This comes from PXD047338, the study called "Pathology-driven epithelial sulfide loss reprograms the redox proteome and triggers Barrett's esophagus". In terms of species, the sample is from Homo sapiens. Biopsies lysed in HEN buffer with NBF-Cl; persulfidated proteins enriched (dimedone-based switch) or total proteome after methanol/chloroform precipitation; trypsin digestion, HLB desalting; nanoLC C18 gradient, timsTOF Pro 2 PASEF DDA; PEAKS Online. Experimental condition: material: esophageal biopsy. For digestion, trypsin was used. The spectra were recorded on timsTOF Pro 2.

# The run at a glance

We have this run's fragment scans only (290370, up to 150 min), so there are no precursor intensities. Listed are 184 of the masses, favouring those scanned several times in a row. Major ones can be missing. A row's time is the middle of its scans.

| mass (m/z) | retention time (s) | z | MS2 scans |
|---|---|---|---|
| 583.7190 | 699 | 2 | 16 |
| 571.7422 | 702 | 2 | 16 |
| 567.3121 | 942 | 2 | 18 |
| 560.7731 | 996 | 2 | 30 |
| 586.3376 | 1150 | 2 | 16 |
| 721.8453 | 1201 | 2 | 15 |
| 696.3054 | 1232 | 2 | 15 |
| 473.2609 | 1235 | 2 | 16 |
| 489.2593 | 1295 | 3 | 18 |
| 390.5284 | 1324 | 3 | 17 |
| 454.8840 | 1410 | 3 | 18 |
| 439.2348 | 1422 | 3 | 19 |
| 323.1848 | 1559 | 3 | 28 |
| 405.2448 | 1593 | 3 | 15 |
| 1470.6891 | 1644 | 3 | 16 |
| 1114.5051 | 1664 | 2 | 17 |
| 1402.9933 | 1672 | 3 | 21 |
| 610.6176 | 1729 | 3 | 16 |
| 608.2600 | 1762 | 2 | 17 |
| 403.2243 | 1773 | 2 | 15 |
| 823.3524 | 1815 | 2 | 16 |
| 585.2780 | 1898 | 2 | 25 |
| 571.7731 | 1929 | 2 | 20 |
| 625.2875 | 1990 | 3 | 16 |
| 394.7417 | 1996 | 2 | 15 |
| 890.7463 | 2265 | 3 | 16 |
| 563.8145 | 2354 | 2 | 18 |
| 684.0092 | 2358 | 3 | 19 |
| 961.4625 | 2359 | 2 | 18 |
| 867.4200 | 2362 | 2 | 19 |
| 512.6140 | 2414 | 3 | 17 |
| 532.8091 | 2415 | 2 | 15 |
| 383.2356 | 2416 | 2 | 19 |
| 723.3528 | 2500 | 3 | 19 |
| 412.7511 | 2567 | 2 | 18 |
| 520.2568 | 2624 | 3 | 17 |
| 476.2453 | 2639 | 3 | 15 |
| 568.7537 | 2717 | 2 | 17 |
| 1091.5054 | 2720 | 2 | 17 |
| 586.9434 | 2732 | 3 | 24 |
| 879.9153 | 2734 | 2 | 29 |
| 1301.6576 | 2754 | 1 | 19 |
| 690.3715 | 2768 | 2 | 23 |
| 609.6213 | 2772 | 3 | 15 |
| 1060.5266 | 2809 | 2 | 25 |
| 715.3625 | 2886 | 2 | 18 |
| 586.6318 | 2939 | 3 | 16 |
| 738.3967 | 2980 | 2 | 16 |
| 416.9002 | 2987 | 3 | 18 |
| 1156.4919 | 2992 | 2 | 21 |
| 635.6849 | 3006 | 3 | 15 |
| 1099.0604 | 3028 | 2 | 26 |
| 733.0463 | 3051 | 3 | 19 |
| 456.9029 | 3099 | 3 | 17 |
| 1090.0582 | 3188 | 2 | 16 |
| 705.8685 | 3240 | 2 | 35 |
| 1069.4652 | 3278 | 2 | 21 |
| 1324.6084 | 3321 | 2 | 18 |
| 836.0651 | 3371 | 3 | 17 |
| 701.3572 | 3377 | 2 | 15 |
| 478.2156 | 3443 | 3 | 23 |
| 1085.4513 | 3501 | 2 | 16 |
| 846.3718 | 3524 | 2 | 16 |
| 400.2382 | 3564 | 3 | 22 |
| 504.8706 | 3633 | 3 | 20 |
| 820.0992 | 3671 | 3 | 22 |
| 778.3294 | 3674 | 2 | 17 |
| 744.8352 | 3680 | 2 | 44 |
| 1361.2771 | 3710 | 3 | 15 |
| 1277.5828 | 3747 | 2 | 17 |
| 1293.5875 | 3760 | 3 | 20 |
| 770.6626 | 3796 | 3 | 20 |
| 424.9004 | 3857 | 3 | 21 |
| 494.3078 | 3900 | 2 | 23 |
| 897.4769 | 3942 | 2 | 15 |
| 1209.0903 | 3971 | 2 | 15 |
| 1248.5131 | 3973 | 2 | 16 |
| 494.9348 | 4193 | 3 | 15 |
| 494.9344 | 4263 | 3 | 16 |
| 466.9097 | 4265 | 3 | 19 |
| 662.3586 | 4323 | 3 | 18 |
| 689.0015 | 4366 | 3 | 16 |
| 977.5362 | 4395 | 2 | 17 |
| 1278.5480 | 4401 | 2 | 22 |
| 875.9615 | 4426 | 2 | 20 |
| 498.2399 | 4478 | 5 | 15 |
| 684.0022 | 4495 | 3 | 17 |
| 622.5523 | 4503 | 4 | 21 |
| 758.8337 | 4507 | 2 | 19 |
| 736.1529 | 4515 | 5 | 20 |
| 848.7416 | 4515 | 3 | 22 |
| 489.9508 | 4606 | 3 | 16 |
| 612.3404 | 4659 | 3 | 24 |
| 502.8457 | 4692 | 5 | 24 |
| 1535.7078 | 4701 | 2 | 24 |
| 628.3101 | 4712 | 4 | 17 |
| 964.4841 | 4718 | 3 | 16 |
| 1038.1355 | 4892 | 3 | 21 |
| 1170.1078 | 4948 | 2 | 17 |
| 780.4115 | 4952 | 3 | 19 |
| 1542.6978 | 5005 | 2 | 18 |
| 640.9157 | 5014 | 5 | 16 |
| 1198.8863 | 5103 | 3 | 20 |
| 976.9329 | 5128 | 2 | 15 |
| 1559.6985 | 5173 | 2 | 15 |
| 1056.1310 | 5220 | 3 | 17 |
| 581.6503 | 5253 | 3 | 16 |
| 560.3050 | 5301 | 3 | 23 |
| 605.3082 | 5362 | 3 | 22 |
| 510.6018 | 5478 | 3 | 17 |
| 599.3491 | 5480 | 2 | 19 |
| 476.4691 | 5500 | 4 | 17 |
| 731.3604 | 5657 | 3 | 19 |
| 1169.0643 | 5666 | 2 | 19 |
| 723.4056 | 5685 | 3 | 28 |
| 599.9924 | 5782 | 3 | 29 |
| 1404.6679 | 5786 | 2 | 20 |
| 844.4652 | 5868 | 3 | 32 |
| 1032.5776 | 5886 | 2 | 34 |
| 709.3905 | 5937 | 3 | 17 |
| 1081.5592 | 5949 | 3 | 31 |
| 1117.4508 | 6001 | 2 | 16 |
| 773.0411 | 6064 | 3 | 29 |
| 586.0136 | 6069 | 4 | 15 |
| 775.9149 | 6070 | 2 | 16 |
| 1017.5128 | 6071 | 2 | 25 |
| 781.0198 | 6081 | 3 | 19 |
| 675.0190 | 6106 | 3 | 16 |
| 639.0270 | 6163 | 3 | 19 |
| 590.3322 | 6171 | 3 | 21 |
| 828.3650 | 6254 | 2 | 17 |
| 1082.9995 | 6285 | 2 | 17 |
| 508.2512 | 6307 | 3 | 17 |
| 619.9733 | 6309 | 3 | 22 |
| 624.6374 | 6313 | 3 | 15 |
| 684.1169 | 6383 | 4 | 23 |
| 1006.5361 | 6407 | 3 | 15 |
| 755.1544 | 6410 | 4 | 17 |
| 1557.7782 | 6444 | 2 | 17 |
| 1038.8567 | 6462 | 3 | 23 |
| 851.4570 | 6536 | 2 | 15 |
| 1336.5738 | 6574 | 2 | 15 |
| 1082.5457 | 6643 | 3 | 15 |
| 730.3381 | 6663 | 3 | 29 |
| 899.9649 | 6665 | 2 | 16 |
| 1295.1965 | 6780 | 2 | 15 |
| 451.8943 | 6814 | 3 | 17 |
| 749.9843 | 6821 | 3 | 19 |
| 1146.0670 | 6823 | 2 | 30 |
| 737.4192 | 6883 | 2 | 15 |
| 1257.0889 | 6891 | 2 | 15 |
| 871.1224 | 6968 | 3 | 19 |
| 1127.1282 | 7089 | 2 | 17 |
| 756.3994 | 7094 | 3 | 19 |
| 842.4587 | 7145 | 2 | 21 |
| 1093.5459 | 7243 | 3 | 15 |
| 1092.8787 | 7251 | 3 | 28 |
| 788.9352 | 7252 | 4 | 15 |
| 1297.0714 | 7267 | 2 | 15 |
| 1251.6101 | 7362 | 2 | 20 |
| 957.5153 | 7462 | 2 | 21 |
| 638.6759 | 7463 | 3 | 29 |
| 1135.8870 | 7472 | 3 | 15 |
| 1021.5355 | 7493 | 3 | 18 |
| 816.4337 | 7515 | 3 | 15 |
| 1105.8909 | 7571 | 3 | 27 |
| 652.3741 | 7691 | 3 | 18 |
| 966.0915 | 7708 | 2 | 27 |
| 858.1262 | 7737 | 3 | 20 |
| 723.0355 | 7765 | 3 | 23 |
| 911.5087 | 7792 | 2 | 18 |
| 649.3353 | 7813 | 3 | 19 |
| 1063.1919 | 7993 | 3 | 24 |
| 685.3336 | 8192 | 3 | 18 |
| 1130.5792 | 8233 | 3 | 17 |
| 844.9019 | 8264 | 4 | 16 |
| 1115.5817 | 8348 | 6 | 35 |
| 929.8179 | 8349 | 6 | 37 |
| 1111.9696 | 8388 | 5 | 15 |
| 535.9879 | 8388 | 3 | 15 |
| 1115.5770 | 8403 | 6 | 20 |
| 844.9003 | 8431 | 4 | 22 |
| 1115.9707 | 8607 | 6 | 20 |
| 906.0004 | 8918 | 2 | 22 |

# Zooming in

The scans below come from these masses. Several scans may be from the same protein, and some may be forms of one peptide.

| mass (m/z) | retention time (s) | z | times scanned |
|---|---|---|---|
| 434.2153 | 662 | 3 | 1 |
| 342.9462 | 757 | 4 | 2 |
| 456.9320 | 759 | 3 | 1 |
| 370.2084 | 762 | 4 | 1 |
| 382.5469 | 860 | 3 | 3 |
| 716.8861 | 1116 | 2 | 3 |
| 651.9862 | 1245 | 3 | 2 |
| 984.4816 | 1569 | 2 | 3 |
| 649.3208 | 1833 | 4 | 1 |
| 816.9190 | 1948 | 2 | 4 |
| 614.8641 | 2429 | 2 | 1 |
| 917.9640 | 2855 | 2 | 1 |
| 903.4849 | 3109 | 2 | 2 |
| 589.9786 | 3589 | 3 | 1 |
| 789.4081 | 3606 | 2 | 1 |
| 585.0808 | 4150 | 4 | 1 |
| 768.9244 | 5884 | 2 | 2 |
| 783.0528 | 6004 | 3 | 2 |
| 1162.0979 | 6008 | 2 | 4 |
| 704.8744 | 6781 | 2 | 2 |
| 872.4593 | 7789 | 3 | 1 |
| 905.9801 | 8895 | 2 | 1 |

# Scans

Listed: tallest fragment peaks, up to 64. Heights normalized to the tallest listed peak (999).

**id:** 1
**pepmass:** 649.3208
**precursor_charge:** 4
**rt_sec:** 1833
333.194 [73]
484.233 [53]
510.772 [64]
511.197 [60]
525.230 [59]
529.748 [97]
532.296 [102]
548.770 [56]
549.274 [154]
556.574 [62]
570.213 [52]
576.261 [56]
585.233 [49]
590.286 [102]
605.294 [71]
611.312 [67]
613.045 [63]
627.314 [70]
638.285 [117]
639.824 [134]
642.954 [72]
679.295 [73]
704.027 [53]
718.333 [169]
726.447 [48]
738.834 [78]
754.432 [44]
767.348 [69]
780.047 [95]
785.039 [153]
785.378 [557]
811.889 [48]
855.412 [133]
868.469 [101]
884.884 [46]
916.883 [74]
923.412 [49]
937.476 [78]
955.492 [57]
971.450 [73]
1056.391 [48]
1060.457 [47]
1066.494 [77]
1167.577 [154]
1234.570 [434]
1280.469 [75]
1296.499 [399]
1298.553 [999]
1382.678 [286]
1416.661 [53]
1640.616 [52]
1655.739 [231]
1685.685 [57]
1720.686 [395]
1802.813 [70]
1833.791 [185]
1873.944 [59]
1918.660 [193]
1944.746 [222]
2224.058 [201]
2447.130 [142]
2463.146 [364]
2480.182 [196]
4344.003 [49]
Fragment ions: [(333.194, "y3 +TGR"), (590.286, "y5 +QE"), (855.412, "y7 +HQ"), (548.770, "y9²⁺ +LQ"), (1167.577, "y10 +A"), (1382.678, "y12 +SQ"), (704.027, "y18³⁺"), (785.039, "y20³⁺ +QD"), (754.432, "b6"), (868.469, "b7 +N"), (955.492, "b8 +S"), (639.824, "y11-NH3²⁺"), (811.889, "y14-NH3²⁺"), (2463.146, "y21-H2O"), (937.476, "b8-H2O")]
Possible sequences: {"LQQDRLNSEQSQALQHQQETGR": "99%"}
From: Envoplakin (EVPL, Q92817)

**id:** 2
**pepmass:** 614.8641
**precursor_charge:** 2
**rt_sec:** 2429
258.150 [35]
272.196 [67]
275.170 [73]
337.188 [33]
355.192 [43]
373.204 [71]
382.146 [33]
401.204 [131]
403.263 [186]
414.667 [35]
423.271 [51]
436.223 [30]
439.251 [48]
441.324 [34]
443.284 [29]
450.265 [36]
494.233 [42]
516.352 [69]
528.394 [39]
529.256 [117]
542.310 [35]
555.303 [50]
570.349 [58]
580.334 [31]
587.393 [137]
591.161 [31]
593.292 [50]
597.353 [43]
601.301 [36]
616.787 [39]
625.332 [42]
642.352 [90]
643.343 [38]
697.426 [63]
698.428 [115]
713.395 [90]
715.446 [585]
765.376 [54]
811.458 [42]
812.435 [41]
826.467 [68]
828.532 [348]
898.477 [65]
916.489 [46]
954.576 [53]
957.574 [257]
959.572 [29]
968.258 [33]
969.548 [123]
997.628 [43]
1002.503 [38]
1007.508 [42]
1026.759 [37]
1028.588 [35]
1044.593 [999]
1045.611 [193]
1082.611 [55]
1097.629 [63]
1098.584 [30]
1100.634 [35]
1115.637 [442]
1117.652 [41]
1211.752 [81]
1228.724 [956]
Fragment ions: [(275.170, "y2 +QK"), (403.263, "y3 +K"), (516.352, "y4 +L"), (587.393, "y5 +A"), (715.446, "y6 +Q"), (828.532, "y7 +L"), (957.574, "y8 +E"), (1044.593, "y9 +S"), (1115.637, "y10 +A"), (401.204, "b4"), (642.352, "b6 +LQ"), (713.395, "b7 +A"), (826.467, "b8 +L"), (954.576, "b9 +K"), (1082.611, "b10 +Q"), (258.150, "y2-NH3"), (698.428, "y6-NH3"), (1097.629, "y10-H2O"), (1228.724, "parent")]
Possible sequences: {"LASELQALKQK": "99%"}
From: Envoplakin (EVPL, Q92817)

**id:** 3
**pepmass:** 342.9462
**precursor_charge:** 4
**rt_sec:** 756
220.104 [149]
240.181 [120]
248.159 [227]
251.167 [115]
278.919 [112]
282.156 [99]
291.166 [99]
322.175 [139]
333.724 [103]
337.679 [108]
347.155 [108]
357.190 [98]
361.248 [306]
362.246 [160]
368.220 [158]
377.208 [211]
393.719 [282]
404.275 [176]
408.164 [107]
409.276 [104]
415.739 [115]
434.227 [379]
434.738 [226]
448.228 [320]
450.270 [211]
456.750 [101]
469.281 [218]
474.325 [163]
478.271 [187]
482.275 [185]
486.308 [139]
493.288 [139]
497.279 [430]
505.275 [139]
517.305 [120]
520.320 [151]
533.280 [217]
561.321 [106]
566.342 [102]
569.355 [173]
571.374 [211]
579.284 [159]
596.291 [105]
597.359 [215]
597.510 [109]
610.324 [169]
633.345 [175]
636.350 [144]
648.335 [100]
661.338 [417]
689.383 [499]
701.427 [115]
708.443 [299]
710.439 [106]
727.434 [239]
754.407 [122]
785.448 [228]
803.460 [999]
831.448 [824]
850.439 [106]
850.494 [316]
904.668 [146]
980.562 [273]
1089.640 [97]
Fragment ions: [(248.159, "y2 +TK"), (361.248, "y3 +L"), (474.325, "y4 +L"), (708.443, "y6 +PH"), (533.280, "b4"), (661.338, "b5 +Q"), (448.228, "b7²⁺ +PH"), (561.321, "b9²⁺ +LL"), (322.175, "b5-H2O²⁺"), (831.448, "b7-CH4SO"), (633.345, "a5")]
Possible sequences: {"RKTM(+15.99)QPHLLTK": "98%"}
From: Envoplakin (EVPL, Q92817)

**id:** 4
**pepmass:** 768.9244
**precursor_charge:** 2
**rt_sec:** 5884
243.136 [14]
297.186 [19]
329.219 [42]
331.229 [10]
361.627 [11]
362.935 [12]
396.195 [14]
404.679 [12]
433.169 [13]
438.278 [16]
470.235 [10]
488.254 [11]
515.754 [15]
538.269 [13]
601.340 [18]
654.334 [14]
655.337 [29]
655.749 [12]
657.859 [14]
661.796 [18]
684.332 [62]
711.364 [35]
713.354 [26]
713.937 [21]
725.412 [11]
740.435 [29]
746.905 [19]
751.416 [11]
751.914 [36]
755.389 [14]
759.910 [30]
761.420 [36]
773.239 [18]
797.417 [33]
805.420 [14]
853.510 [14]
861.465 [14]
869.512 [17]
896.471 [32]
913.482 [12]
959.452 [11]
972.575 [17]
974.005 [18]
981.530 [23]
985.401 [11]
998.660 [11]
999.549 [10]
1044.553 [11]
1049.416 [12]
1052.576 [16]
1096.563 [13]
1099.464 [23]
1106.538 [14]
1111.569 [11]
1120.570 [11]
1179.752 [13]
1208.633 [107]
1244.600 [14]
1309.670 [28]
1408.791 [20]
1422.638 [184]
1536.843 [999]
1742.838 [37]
Fragment ions: [(684.332, "y5"), (797.417, "y6 +L"), (896.471, "y7 +V"), (1111.569, "y9 +NT"), (1208.633, "y10 +P"), (1309.670, "y11 +T"), (655.337, "y11²⁺"), (329.219, "b3 +KVT"), (740.435, "b7"), (853.510, "b8 +L"), (538.269, "y4-NH3"), (759.910, "parent-H2O²⁺"), (1536.843, "parent")]
Possible sequences: {"KVTPNTVLENFFK": "99%"}
From: Ceramide synthase 3 (CERS3, Q8IU89)

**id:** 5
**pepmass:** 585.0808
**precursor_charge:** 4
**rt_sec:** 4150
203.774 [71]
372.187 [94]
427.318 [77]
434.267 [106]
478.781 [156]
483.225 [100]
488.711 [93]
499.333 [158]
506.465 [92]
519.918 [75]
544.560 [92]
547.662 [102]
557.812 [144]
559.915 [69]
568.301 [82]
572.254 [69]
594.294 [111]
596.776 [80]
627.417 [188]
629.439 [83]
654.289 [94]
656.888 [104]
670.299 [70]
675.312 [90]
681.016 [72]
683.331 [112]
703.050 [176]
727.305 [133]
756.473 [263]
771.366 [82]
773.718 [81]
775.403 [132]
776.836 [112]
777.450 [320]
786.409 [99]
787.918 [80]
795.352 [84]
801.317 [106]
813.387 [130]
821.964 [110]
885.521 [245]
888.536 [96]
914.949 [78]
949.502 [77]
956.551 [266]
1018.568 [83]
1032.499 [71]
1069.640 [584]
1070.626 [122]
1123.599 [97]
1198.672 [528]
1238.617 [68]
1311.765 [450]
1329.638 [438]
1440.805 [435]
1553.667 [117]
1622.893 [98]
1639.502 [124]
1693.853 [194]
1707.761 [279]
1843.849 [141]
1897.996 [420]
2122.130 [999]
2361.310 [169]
Fragment ions: [(499.333, "y4"), (756.473, "y6 +EK"), (885.521, "y7 +E"), (956.551, "y8 +A"), (478.781, "y8²⁺"), (1069.640, "y9 +L"), (1198.672, "y10 +E"), (1311.765, "y11 +I"), (1440.805, "y12 +E"), (777.450, "y13²⁺ +L"), (1897.996, "y16 +QES"), (949.502, "y16²⁺"), (568.301, "b5"), (1622.893, "y14-H2O"), (683.331, "int(PQQESL)")]
Possible sequences: {"TLPQQESLEIELAEEKPVKR": "90%"}
From: F-actin-uncapping protein LRRC16A (CARMIL1, Q5VZK9)

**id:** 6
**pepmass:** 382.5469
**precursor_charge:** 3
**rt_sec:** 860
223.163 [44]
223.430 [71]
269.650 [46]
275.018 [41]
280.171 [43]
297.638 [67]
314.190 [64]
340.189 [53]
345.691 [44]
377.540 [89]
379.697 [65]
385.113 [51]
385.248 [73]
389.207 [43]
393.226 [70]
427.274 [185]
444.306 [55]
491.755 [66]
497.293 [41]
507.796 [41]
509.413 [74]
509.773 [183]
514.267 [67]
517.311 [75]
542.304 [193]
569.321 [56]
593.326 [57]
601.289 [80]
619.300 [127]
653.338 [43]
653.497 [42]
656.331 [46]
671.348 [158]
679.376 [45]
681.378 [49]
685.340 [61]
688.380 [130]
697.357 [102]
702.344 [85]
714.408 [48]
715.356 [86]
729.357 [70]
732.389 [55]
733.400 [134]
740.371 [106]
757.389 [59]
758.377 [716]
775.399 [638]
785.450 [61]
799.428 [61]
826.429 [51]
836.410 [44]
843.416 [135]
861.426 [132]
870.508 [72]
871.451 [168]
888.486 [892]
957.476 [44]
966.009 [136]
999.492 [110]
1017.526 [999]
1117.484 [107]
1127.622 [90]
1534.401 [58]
Fragment ions: [(444.306, "y3 +IRR"), (280.171, "y4²⁺ +D"), (688.380, "y5 +E"), (775.399, "y6 +S"), (888.486, "y7 +L"), (1017.526, "y8 +E"), (702.344, "b6"), (314.190, "y2-NH3"), (427.274, "y3-NH3"), (542.304, "y4-NH3"), (671.348, "y5-NH3"), (757.389, "y6-H2O"), (758.377, "y6-NH3"), (379.697, "y6-NH3²⁺"), (871.451, "y7-NH3"), (514.267, "int(EDIR)")]
Possible sequences: {"KELSEDIRR": "99%"}
From: Envoplakin (EVPL, Q92817)

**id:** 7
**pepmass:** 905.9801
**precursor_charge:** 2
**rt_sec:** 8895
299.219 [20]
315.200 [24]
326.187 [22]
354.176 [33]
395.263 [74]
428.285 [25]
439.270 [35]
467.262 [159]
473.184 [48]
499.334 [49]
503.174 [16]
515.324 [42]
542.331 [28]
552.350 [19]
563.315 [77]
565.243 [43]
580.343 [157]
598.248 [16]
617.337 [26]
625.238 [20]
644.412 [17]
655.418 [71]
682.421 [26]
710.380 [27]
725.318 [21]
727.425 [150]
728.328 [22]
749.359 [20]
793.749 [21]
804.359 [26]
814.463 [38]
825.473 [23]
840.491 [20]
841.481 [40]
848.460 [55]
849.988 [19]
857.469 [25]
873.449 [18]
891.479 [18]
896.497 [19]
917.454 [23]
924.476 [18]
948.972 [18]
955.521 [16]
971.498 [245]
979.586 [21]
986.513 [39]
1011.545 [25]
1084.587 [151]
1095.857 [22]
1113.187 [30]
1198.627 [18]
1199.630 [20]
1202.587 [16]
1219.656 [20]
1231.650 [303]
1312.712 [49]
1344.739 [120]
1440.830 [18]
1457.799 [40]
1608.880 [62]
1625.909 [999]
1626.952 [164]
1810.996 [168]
Fragment ions: nothing assigned
Possible sequences: none found

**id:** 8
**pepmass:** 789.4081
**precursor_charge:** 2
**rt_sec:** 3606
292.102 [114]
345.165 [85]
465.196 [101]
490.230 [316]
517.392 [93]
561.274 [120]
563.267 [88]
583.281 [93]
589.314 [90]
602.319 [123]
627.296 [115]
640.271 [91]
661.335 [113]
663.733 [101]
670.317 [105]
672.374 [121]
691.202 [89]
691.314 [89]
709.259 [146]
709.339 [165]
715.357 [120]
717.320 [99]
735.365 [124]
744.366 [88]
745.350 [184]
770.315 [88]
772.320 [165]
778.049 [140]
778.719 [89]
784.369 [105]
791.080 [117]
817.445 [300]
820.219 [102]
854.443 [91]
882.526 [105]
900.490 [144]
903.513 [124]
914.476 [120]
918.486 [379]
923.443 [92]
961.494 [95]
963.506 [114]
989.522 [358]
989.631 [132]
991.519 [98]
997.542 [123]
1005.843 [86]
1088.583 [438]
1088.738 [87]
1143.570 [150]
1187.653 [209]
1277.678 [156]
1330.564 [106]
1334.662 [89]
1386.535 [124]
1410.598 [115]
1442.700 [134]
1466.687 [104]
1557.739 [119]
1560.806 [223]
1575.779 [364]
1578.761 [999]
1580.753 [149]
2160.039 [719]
Fragment ions: [(661.335, "y6"), (817.445, "y8 +GV"), (918.486, "y9 +T"), (989.522, "y10 +A"), (1088.583, "y11 +V"), (1187.653, "y12 +V"), (672.374, "y14²⁺ +GV"), (292.102, "b3 +AM(+31.99)G"), (490.230, "b5 +VV"), (900.490, "y9-H2O")]
Possible sequences: {"AM(+31.99)GVVVATGVNTEIGK": "35%"}
From: Sarcoplasmic/endoplasmic reticulum calcium ATPase 2 (ATP2A2, P16615), if the peptide is right

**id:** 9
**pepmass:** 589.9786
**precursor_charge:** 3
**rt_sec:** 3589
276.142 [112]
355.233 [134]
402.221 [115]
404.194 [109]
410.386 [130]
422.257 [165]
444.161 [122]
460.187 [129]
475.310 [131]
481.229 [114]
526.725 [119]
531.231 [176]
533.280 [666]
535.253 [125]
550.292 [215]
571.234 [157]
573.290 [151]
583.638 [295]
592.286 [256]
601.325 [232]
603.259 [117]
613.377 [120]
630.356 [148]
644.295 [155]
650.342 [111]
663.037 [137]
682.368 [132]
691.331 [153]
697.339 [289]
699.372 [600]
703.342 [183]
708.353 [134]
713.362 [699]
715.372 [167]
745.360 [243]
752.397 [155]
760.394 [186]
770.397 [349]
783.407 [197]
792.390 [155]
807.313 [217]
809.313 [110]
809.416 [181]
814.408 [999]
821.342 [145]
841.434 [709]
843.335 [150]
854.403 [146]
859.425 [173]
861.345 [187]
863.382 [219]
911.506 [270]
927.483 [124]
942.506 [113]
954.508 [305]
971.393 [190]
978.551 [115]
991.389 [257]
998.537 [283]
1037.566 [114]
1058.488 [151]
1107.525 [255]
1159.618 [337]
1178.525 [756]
Fragment ions: [(550.292, "y4"), (713.362, "y5 +Y"), (814.408, "y6 +T"), (927.483, "y7 +L"), (998.537, "y8 +A"), (699.372, "b6"), (770.397, "b7 +A"), (841.434, "b8 +A"), (954.508, "b9 +L"), (533.280, "y4-NH3"), (752.397, "b7-H2O"), (1037.566, "b10-H2O")]
Possible sequences: {"EKVVQDAALTYQQFK": "90%"}
From: Envoplakin (EVPL, Q92817)

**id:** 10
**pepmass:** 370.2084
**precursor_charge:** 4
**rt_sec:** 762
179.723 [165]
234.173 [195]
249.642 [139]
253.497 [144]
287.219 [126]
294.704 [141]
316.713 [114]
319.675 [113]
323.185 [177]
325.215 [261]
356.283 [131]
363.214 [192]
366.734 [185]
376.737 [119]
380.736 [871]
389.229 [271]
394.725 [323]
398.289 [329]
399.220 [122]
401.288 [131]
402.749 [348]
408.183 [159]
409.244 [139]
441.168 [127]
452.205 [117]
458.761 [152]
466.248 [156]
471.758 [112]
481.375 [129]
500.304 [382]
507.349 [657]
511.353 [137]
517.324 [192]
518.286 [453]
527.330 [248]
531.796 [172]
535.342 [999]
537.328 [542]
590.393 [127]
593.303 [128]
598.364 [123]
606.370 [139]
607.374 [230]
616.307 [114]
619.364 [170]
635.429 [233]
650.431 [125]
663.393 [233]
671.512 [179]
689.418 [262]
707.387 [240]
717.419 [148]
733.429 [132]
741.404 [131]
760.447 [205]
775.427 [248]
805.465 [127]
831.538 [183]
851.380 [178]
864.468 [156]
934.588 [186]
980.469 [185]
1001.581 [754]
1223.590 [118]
Fragment ions: [(518.286, "y4"), (398.289, "b3 +RLK"), (535.342, "b4 +H"), (760.447, "b6 +PQ"), (380.736, "b6²⁺"), (471.758, "b8-H2O²⁺"), (363.214, "int(KHP)")]
Possible sequences: {"RLKHPQAEEIEK": "90%"}
From: Envoplakin (EVPL, Q92817)

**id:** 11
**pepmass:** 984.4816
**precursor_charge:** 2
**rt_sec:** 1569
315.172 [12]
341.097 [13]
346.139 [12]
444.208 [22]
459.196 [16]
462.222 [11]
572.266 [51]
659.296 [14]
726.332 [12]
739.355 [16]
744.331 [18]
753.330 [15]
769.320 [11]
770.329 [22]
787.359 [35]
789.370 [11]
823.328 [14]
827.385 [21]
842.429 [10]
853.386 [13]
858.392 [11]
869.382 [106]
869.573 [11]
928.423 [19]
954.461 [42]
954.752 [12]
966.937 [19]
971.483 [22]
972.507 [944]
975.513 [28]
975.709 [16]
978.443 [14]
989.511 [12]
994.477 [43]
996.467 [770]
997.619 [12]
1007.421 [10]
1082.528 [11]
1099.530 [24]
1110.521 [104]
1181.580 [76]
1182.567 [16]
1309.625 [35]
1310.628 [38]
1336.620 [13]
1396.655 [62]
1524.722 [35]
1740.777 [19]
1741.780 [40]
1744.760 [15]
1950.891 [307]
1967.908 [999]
Fragment ions: [(1181.580, "y10"), (1524.722, "y13 +QSQ"), (827.385, "y14²⁺ +E"), (315.172, "b3 +LNS"), (444.208, "b4 +E"), (572.266, "b5 +Q"), (659.296, "b6 +S"), (787.359, "b7 +Q"), (858.392, "b8 +A"), (971.483, "b9 +L"), (1099.530, "b10 +Q"), (770.329, "b7-NH3"), (954.461, "b9-NH3"), (1082.528, "b10-NH3")]
Possible sequences: {"LNSEQSQALQHQQE(+14.02)TGR": "30%"}
From: Envoplakin (EVPL, Q92817), if the peptide is right

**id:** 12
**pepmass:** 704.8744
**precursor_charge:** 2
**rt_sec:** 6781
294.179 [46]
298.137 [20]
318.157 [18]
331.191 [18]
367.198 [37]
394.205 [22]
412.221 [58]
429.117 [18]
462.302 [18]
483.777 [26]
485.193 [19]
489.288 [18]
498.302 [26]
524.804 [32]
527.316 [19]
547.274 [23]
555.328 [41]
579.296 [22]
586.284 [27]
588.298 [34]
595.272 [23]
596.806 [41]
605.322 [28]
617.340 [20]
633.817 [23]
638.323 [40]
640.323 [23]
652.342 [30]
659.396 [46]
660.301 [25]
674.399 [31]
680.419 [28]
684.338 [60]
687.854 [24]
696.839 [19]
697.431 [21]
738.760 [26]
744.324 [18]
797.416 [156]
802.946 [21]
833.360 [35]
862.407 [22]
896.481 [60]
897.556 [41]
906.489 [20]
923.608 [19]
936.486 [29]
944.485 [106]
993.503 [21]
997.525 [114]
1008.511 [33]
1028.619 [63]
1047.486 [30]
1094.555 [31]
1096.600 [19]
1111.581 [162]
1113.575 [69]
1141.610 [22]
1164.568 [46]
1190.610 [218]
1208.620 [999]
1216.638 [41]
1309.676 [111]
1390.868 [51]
Against scan 4, the neutral mass is about 128.10 Da lighter. Recurring here: scan 4's y5, y6, y7, y9, y10 and y11.
Fragment ions: [(294.179, "y2 +FK"), (684.338, "y5 +ENF"), (797.416, "y6 +L"), (896.481, "y7 +V"), (997.525, "y8 +T"), (1111.581, "y9 +N"), (1208.620, "y10 +P"), (1309.676, "y11 +T"), (412.221, "b4"), (1094.555, "y9-NH3"), (1190.610, "y10-H2O"), (394.205, "b4-H2O")]
Possible sequences: {"VTPNTVLENFFK": "99%"}
From: Ceramide synthase 3 (CERS3, Q8IU89)

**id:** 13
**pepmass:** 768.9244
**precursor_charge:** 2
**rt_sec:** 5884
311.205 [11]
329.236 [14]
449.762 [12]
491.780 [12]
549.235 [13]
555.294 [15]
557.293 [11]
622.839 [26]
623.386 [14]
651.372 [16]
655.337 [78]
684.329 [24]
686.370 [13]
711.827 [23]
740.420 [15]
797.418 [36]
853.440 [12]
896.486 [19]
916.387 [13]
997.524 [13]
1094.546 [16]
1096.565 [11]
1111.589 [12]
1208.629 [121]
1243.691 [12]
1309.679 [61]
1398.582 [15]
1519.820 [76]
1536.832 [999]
The same precursor as scan 4 and at about the same time. Recurring here: scan 4's b7, y5, y6, y7, y9, y10, y11 and y11²⁺.
Fragment ions: [(555.294, "y4"), (684.329, "y5 +E"), (797.418, "y6 +L"), (896.486, "y7 +V"), (997.524, "y8 +T"), (1111.589, "y9 +N"), (1208.629, "y10 +P"), (1309.679, "y11 +T"), (655.337, "y11²⁺"), (740.420, "b7"), (491.780, "b9²⁺ +LE"), (1243.691, "b11 +NF"), (1094.546, "y9-NH3"), (311.205, "b3-H2O"), (1536.832, "parent")]
Possible sequences: {"KVTPNTVLENFFK": "99%"}
From: Ceramide synthase 3 (CERS3, Q8IU89)

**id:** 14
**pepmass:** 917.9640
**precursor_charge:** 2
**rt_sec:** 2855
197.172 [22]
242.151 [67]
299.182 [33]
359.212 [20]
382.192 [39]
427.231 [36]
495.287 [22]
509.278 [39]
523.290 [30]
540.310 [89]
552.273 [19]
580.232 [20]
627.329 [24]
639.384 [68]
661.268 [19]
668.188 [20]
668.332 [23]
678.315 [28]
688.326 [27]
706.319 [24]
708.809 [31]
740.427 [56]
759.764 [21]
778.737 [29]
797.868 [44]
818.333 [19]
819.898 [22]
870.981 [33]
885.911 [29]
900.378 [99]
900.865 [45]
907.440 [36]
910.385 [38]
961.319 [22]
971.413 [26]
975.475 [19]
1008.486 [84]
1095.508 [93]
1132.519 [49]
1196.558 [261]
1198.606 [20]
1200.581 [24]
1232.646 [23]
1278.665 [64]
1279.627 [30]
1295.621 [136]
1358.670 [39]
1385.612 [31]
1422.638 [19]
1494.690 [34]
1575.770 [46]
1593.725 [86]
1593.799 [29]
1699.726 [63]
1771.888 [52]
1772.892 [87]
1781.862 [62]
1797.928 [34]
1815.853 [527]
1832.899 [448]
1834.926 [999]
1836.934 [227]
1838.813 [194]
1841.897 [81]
Fragment ions: [(678.315, "y5"), (907.440, "y7 +TQ"), (1008.486, "y8 +T"), (1095.508, "y9 +S"), (1196.558, "y10 +T"), (1295.621, "y11 +V"), (1593.799, "y14 +QGI"), (242.151, "b2 +LQ"), (427.231, "b4 +QG"), (540.310, "b5 +I"), (639.384, "b6 +V"), (740.427, "b7 +T"), (1575.770, "y14-H2O"), (523.290, "b5-NH3"), (1834.926, "parent")]
Possible sequences: {"LQQGIVTSTTQQM(+15.99)IDR": "99%"}
From: F-actin-uncapping protein LRRC16A (CARMIL1, Q5VZK9)

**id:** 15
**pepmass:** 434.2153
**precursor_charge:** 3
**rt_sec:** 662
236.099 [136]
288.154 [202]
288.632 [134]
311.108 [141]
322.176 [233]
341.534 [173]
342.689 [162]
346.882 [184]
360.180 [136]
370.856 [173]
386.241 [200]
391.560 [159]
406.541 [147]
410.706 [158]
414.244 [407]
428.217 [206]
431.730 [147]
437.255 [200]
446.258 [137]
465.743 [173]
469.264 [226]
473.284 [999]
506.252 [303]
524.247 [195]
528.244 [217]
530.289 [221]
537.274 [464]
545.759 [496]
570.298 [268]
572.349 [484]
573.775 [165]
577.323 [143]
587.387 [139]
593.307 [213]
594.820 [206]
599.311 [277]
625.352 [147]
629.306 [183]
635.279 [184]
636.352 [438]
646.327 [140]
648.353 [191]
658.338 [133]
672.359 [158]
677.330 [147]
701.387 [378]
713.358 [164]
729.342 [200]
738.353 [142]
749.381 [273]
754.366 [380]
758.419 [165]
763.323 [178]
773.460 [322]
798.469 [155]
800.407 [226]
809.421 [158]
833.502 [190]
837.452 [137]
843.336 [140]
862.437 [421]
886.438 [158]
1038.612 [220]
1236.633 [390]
Fragment ions: [(537.274, "y4"), (636.352, "y5 +V"), (862.437, "y7 +PE"), (431.730, "y7²⁺"), (288.154, "y7³⁺"), (311.108, "b2 +M(+15.99)Y"), (473.284, "y4-CH4SO"), (428.217, "parent-H2O³⁺")]
Possible sequences: {"M(+15.99)YKPEVSM(+15.99)KR": "90%"}
From: Protein diaphanous homolog 2 (DIAPH2, O60879)

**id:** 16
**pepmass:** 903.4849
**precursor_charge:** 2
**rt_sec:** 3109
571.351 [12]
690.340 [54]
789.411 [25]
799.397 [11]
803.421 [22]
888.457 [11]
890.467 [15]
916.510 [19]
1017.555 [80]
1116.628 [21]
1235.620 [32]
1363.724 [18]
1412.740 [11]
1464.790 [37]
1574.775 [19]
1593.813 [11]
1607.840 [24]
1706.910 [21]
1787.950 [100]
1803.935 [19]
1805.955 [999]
Fragment ions: [(789.411, "y7"), (803.421, "b7"), (916.510, "b8 +L"), (1017.555, "b9 +T"), (1805.955, "parent")]
Possible sequences: {"LEVINSFLTDASQGRR": "60%"}
From: Protein LRATD2 (LRATD2, Q96KN1), if the peptide is right

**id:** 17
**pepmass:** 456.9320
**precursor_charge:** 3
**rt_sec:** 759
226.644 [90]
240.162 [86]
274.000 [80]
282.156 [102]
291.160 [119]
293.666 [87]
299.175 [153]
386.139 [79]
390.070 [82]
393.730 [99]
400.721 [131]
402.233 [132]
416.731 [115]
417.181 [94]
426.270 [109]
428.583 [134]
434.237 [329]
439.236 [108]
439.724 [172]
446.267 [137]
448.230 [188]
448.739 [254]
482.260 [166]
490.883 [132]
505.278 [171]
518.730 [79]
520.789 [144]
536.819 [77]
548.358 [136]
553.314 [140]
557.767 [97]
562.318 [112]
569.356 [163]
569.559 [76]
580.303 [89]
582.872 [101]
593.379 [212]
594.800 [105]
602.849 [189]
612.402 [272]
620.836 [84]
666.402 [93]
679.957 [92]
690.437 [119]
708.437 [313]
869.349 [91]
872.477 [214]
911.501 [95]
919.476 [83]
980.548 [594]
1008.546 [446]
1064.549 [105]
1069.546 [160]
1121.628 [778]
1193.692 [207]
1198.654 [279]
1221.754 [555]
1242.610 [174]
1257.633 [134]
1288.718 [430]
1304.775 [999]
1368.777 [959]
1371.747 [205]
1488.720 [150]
Fragment ions: [(708.437, "y6"), (448.230, "b7²⁺"), (1008.546, "b8 +L"), (1121.628, "b9 +L"), (593.379, "y5-H2O"), (690.437, "y6-H2O"), (439.724, "b7-NH3²⁺"), (980.548, "a8"), (1368.777, "parent")]
Possible sequences: {"RKTM(+15.99)QPHLLTK": "90%"}
From: Envoplakin (EVPL, Q92817)

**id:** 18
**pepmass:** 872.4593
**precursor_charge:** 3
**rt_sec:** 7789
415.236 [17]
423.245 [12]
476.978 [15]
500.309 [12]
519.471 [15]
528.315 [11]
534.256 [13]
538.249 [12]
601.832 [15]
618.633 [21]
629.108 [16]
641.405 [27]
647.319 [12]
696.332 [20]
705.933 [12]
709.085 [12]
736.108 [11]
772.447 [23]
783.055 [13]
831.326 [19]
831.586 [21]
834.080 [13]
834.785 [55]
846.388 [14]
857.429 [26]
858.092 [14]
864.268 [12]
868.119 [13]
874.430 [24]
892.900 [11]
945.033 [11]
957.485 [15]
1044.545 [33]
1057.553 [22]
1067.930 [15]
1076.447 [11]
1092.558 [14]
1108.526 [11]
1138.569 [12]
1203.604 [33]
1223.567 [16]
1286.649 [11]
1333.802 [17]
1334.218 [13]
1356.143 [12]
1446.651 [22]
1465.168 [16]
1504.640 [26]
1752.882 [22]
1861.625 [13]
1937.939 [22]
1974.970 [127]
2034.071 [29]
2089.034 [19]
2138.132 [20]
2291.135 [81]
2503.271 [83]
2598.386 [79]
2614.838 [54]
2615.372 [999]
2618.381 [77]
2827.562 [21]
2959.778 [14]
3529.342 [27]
Fragment ions: [(534.256, "y5"), (1974.970, "y19"), (1044.545, "y20²⁺ +I"), (528.315, "b5"), (641.405, "b6 +I"), (1286.649, "y12-NH3"), (2615.372, "parent")]
Possible sequences: {"IPIGFIPLGETSSLSHTLFAESGNK": "60%"}
From: Acylglycerol kinase, mitochondrial (AGK, Q53H12), if the peptide is right

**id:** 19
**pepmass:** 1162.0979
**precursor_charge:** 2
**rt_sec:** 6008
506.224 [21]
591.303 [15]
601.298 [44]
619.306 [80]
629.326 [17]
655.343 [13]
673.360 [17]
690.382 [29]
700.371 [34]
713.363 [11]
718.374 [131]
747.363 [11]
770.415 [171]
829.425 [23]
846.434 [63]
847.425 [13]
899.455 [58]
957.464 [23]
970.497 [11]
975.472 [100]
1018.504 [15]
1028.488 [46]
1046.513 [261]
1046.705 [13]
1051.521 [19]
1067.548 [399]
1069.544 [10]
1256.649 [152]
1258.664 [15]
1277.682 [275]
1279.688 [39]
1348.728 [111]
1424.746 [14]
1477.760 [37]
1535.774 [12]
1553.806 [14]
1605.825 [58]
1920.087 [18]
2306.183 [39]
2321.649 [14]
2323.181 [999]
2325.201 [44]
Fragment ions: [(673.360, "y6"), (770.415, "y7 +P"), (899.455, "y8 +E"), (970.497, "y9 +A"), (1067.548, "y10 +P"), (1277.682, "y12 +PI"), (1348.728, "y13 +A"), (1477.760, "y14 +E"), (1605.825, "y15 +Q"), (506.224, "b5"), (619.306, "b6 +L"), (718.374, "b7 +V"), (846.434, "b8 +Q"), (975.472, "b9 +E"), (1046.513, "b10 +A"), (1256.649, "b12 +PI"), (1424.746, "b14 +PA"), (655.343, "y6-H2O"), (601.298, "b6-H2O"), (700.371, "b7-H2O"), (957.464, "b9-H2O"), (1535.774, "b15-H2O"), (690.382, "a7"), (2323.181, "parent")]
Possible sequences: {"GFEATLVQEAPIPAEPGALQER": "99%"}
From: Envoplakin (EVPL, Q92817)

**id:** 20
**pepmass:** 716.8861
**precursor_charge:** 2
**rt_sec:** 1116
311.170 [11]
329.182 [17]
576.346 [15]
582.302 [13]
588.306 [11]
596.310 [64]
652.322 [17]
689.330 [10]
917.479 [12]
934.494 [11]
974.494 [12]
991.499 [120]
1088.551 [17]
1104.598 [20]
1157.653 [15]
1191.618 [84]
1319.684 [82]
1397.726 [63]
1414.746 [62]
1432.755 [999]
Fragment ions: [(934.494, "y8"), (991.499, "y9 +G"), (1104.598, "y10 +L"), (1191.618, "y11 +S"), (596.310, "y11²⁺"), (1319.684, "y12 +Q"), (329.182, "b3 +LQS"), (974.494, "y9-NH3"), (311.170, "b3-H2O"), (1432.755, "parent")]
Possible sequences: {"LQSLGTEKETAQK": "90%"}
From: Envoplakin (EVPL, Q92817)

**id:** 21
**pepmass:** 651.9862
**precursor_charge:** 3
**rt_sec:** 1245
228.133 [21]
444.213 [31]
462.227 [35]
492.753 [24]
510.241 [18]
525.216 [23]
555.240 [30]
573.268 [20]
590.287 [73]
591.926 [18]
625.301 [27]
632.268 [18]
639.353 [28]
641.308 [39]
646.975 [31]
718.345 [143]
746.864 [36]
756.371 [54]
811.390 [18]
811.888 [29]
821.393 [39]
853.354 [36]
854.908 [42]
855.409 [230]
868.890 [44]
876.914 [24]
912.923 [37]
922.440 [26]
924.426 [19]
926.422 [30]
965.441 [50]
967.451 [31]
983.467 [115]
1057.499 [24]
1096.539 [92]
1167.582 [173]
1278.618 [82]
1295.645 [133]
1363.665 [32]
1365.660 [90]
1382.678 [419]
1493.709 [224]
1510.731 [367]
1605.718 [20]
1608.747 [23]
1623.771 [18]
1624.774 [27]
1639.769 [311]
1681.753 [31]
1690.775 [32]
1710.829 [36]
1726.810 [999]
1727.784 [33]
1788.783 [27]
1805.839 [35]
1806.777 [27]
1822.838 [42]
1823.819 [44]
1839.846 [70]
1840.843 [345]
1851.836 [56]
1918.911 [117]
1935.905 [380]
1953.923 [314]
Against scan 1, the neutral mass is about 640.32 Da lighter. The peaks in common include that scan's y5, y7, y10 and y12.
Fragment ions: [(462.227, "y4"), (590.287, "y5 +Q"), (718.345, "y6 +Q"), (855.409, "y7 +H"), (983.467, "y8 +Q"), (1096.539, "y9 +L"), (1167.582, "y10 +A"), (1295.645, "y11 +Q"), (1382.678, "y12 +S"), (1510.731, "y13 +Q"), (1639.769, "y14 +E"), (1726.810, "y15 +S"), (1840.843, "y16 +N"), (228.133, "b2 +LN"), (444.213, "b4 +SE"), (746.864, "b13²⁺"), (811.390, "b14²⁺ +E"), (573.268, "y5-NH3"), (965.441, "y8-H2O"), (1278.618, "y11-NH3"), (1365.660, "y12-NH3"), (1493.709, "y13-NH3"), (811.888, "y14-NH3²⁺"), (854.908, "y15-H2O²⁺"), (1822.838, "y16-H2O"), (1823.819, "y16-NH3"), (555.240, "b5-NH3"), (1953.923, "parent")]
Possible sequences: {"LNSEQSQALQHQQETGR": "99%"}
From: Envoplakin (EVPL, Q92817)

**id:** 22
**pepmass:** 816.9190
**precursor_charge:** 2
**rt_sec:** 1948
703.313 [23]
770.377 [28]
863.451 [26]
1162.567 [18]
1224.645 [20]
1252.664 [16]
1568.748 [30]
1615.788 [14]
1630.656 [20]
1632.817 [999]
Fragment ions: [(863.451, "y8"), (1162.567, "y11 +PSD"), (770.377, "b7")]
Possible sequences: {"SQVRPSDGPSQIAYK": "60%"}
From: Envoplakin (EVPL, Q92817), if the peptide is right

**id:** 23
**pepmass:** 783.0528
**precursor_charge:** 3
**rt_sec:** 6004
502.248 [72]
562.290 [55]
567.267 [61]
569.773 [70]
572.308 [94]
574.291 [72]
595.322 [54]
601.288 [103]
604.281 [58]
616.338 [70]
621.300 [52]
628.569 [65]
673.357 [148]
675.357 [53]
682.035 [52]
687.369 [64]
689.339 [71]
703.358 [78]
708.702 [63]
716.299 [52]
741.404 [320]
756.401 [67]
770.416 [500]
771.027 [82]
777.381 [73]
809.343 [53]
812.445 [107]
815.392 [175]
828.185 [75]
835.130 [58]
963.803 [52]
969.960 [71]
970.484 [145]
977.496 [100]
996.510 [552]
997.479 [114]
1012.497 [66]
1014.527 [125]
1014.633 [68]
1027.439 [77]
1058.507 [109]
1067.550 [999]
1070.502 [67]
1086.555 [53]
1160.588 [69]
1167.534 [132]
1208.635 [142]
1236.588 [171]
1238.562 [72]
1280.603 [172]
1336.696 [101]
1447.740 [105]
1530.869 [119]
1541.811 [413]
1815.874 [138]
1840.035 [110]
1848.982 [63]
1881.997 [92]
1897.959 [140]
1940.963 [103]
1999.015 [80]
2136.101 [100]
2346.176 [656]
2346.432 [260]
Fragment ions: [(616.338, "y5"), (673.357, "y6 +G"), (770.416, "y7 +P"), (970.484, "y9 +AE"), (1067.550, "y10 +P"), (815.392, "y15²⁺"), (1167.534, "b11"), (1280.603, "b12 +I"), (601.288, "b6-H2O"), (1897.959, "b19-H2O"), (777.381, "parent-NH3³⁺")]
Possible sequences: {"GFEATLVQEAPIPAEPGALQER with an aluminium ion in place of three protons (+23.958 Da); the site is not settled": "40%"}
From: Envoplakin (EVPL, Q92817), if the peptide is right

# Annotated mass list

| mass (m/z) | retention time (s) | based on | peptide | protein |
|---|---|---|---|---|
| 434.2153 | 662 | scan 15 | M(+15.99)YKPEVSM(+15.99)KR | DIAPH2 |
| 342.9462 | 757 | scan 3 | RKTM(+15.99)QPHLLTK | EVPL |
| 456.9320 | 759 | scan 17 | RKTM(+15.99)QPHLLTK | EVPL |
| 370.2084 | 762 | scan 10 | RLKHPQAEEIEK | EVPL |
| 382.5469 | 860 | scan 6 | KELSEDIRR | EVPL |
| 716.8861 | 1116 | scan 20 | LQSLGTEKETAQK | EVPL |
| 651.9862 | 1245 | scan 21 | LNSEQSQALQHQQETGR | EVPL |
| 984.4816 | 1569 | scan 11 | LNSEQSQALQHQQE(+14.02)TGR (only a guess) | EVPL, if the peptide is right |
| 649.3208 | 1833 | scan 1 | LQQDRLNSEQSQALQHQQETGR | EVPL |
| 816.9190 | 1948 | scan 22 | SQVRPSDGPSQIAYK (uncertain) | EVPL, if the peptide is right |
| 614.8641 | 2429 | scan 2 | LASELQALKQK | EVPL |
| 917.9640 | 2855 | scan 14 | LQQGIVTSTTQQM(+15.99)IDR | CARMIL1 |
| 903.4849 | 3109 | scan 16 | LEVINSFLTDASQGRR (uncertain) | LRATD2, if the peptide is right |
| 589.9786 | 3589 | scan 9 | EKVVQDAALTYQQFK | EVPL |
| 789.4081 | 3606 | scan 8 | AM(+31.99)GVVVATGVNTEIGK (only a guess) | ATP2A2, if the peptide is right |
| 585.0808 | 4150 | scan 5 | TLPQQESLEIELAEEKPVKR | CARMIL1 |
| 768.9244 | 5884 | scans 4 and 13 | KVTPNTVLENFFK | CERS3 |
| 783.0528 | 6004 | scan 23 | GFEATLVQEAPIPAEPGALQER with an aluminium ion in place of three protons (+23.958 Da); the site is not settled (only a guess) | EVPL, if the peptide is right |
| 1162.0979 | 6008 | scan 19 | GFEATLVQEAPIPAEPGALQER | EVPL |
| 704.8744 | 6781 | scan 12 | VTPNTVLENFFK | CERS3 |
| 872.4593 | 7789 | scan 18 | IPIGFIPLGETSSLSHTLFAESGNK (uncertain) | AGK, if the peptide is right |
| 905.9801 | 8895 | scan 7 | not assigned | - |

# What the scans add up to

- Scans 1, 2, 3, 6, 9, 10, 17, 19, 20 and 21: 9 peptides of Envoplakin (EVPL, Q92817). These scans cover residues 64-85, 106-117, 481-491, 576-588, 650-671, 742-756, 888-896 and 1007-1017 of its 2033 residues. Scans 11, 22 and 23 may belong here too.
- Scans 4, 12 and 13: 2 peptides of Ceramide synthase 3 (CERS3, Q8IU89). These scans cover residues 76-88 of its 383 residues.
- Scans 5 and 14: 2 peptides of F-actin-uncapping protein LRRC16A (CARMIL1, Q5VZK9). These scans cover residues 678-693 and 874-893 of its 1371 residues.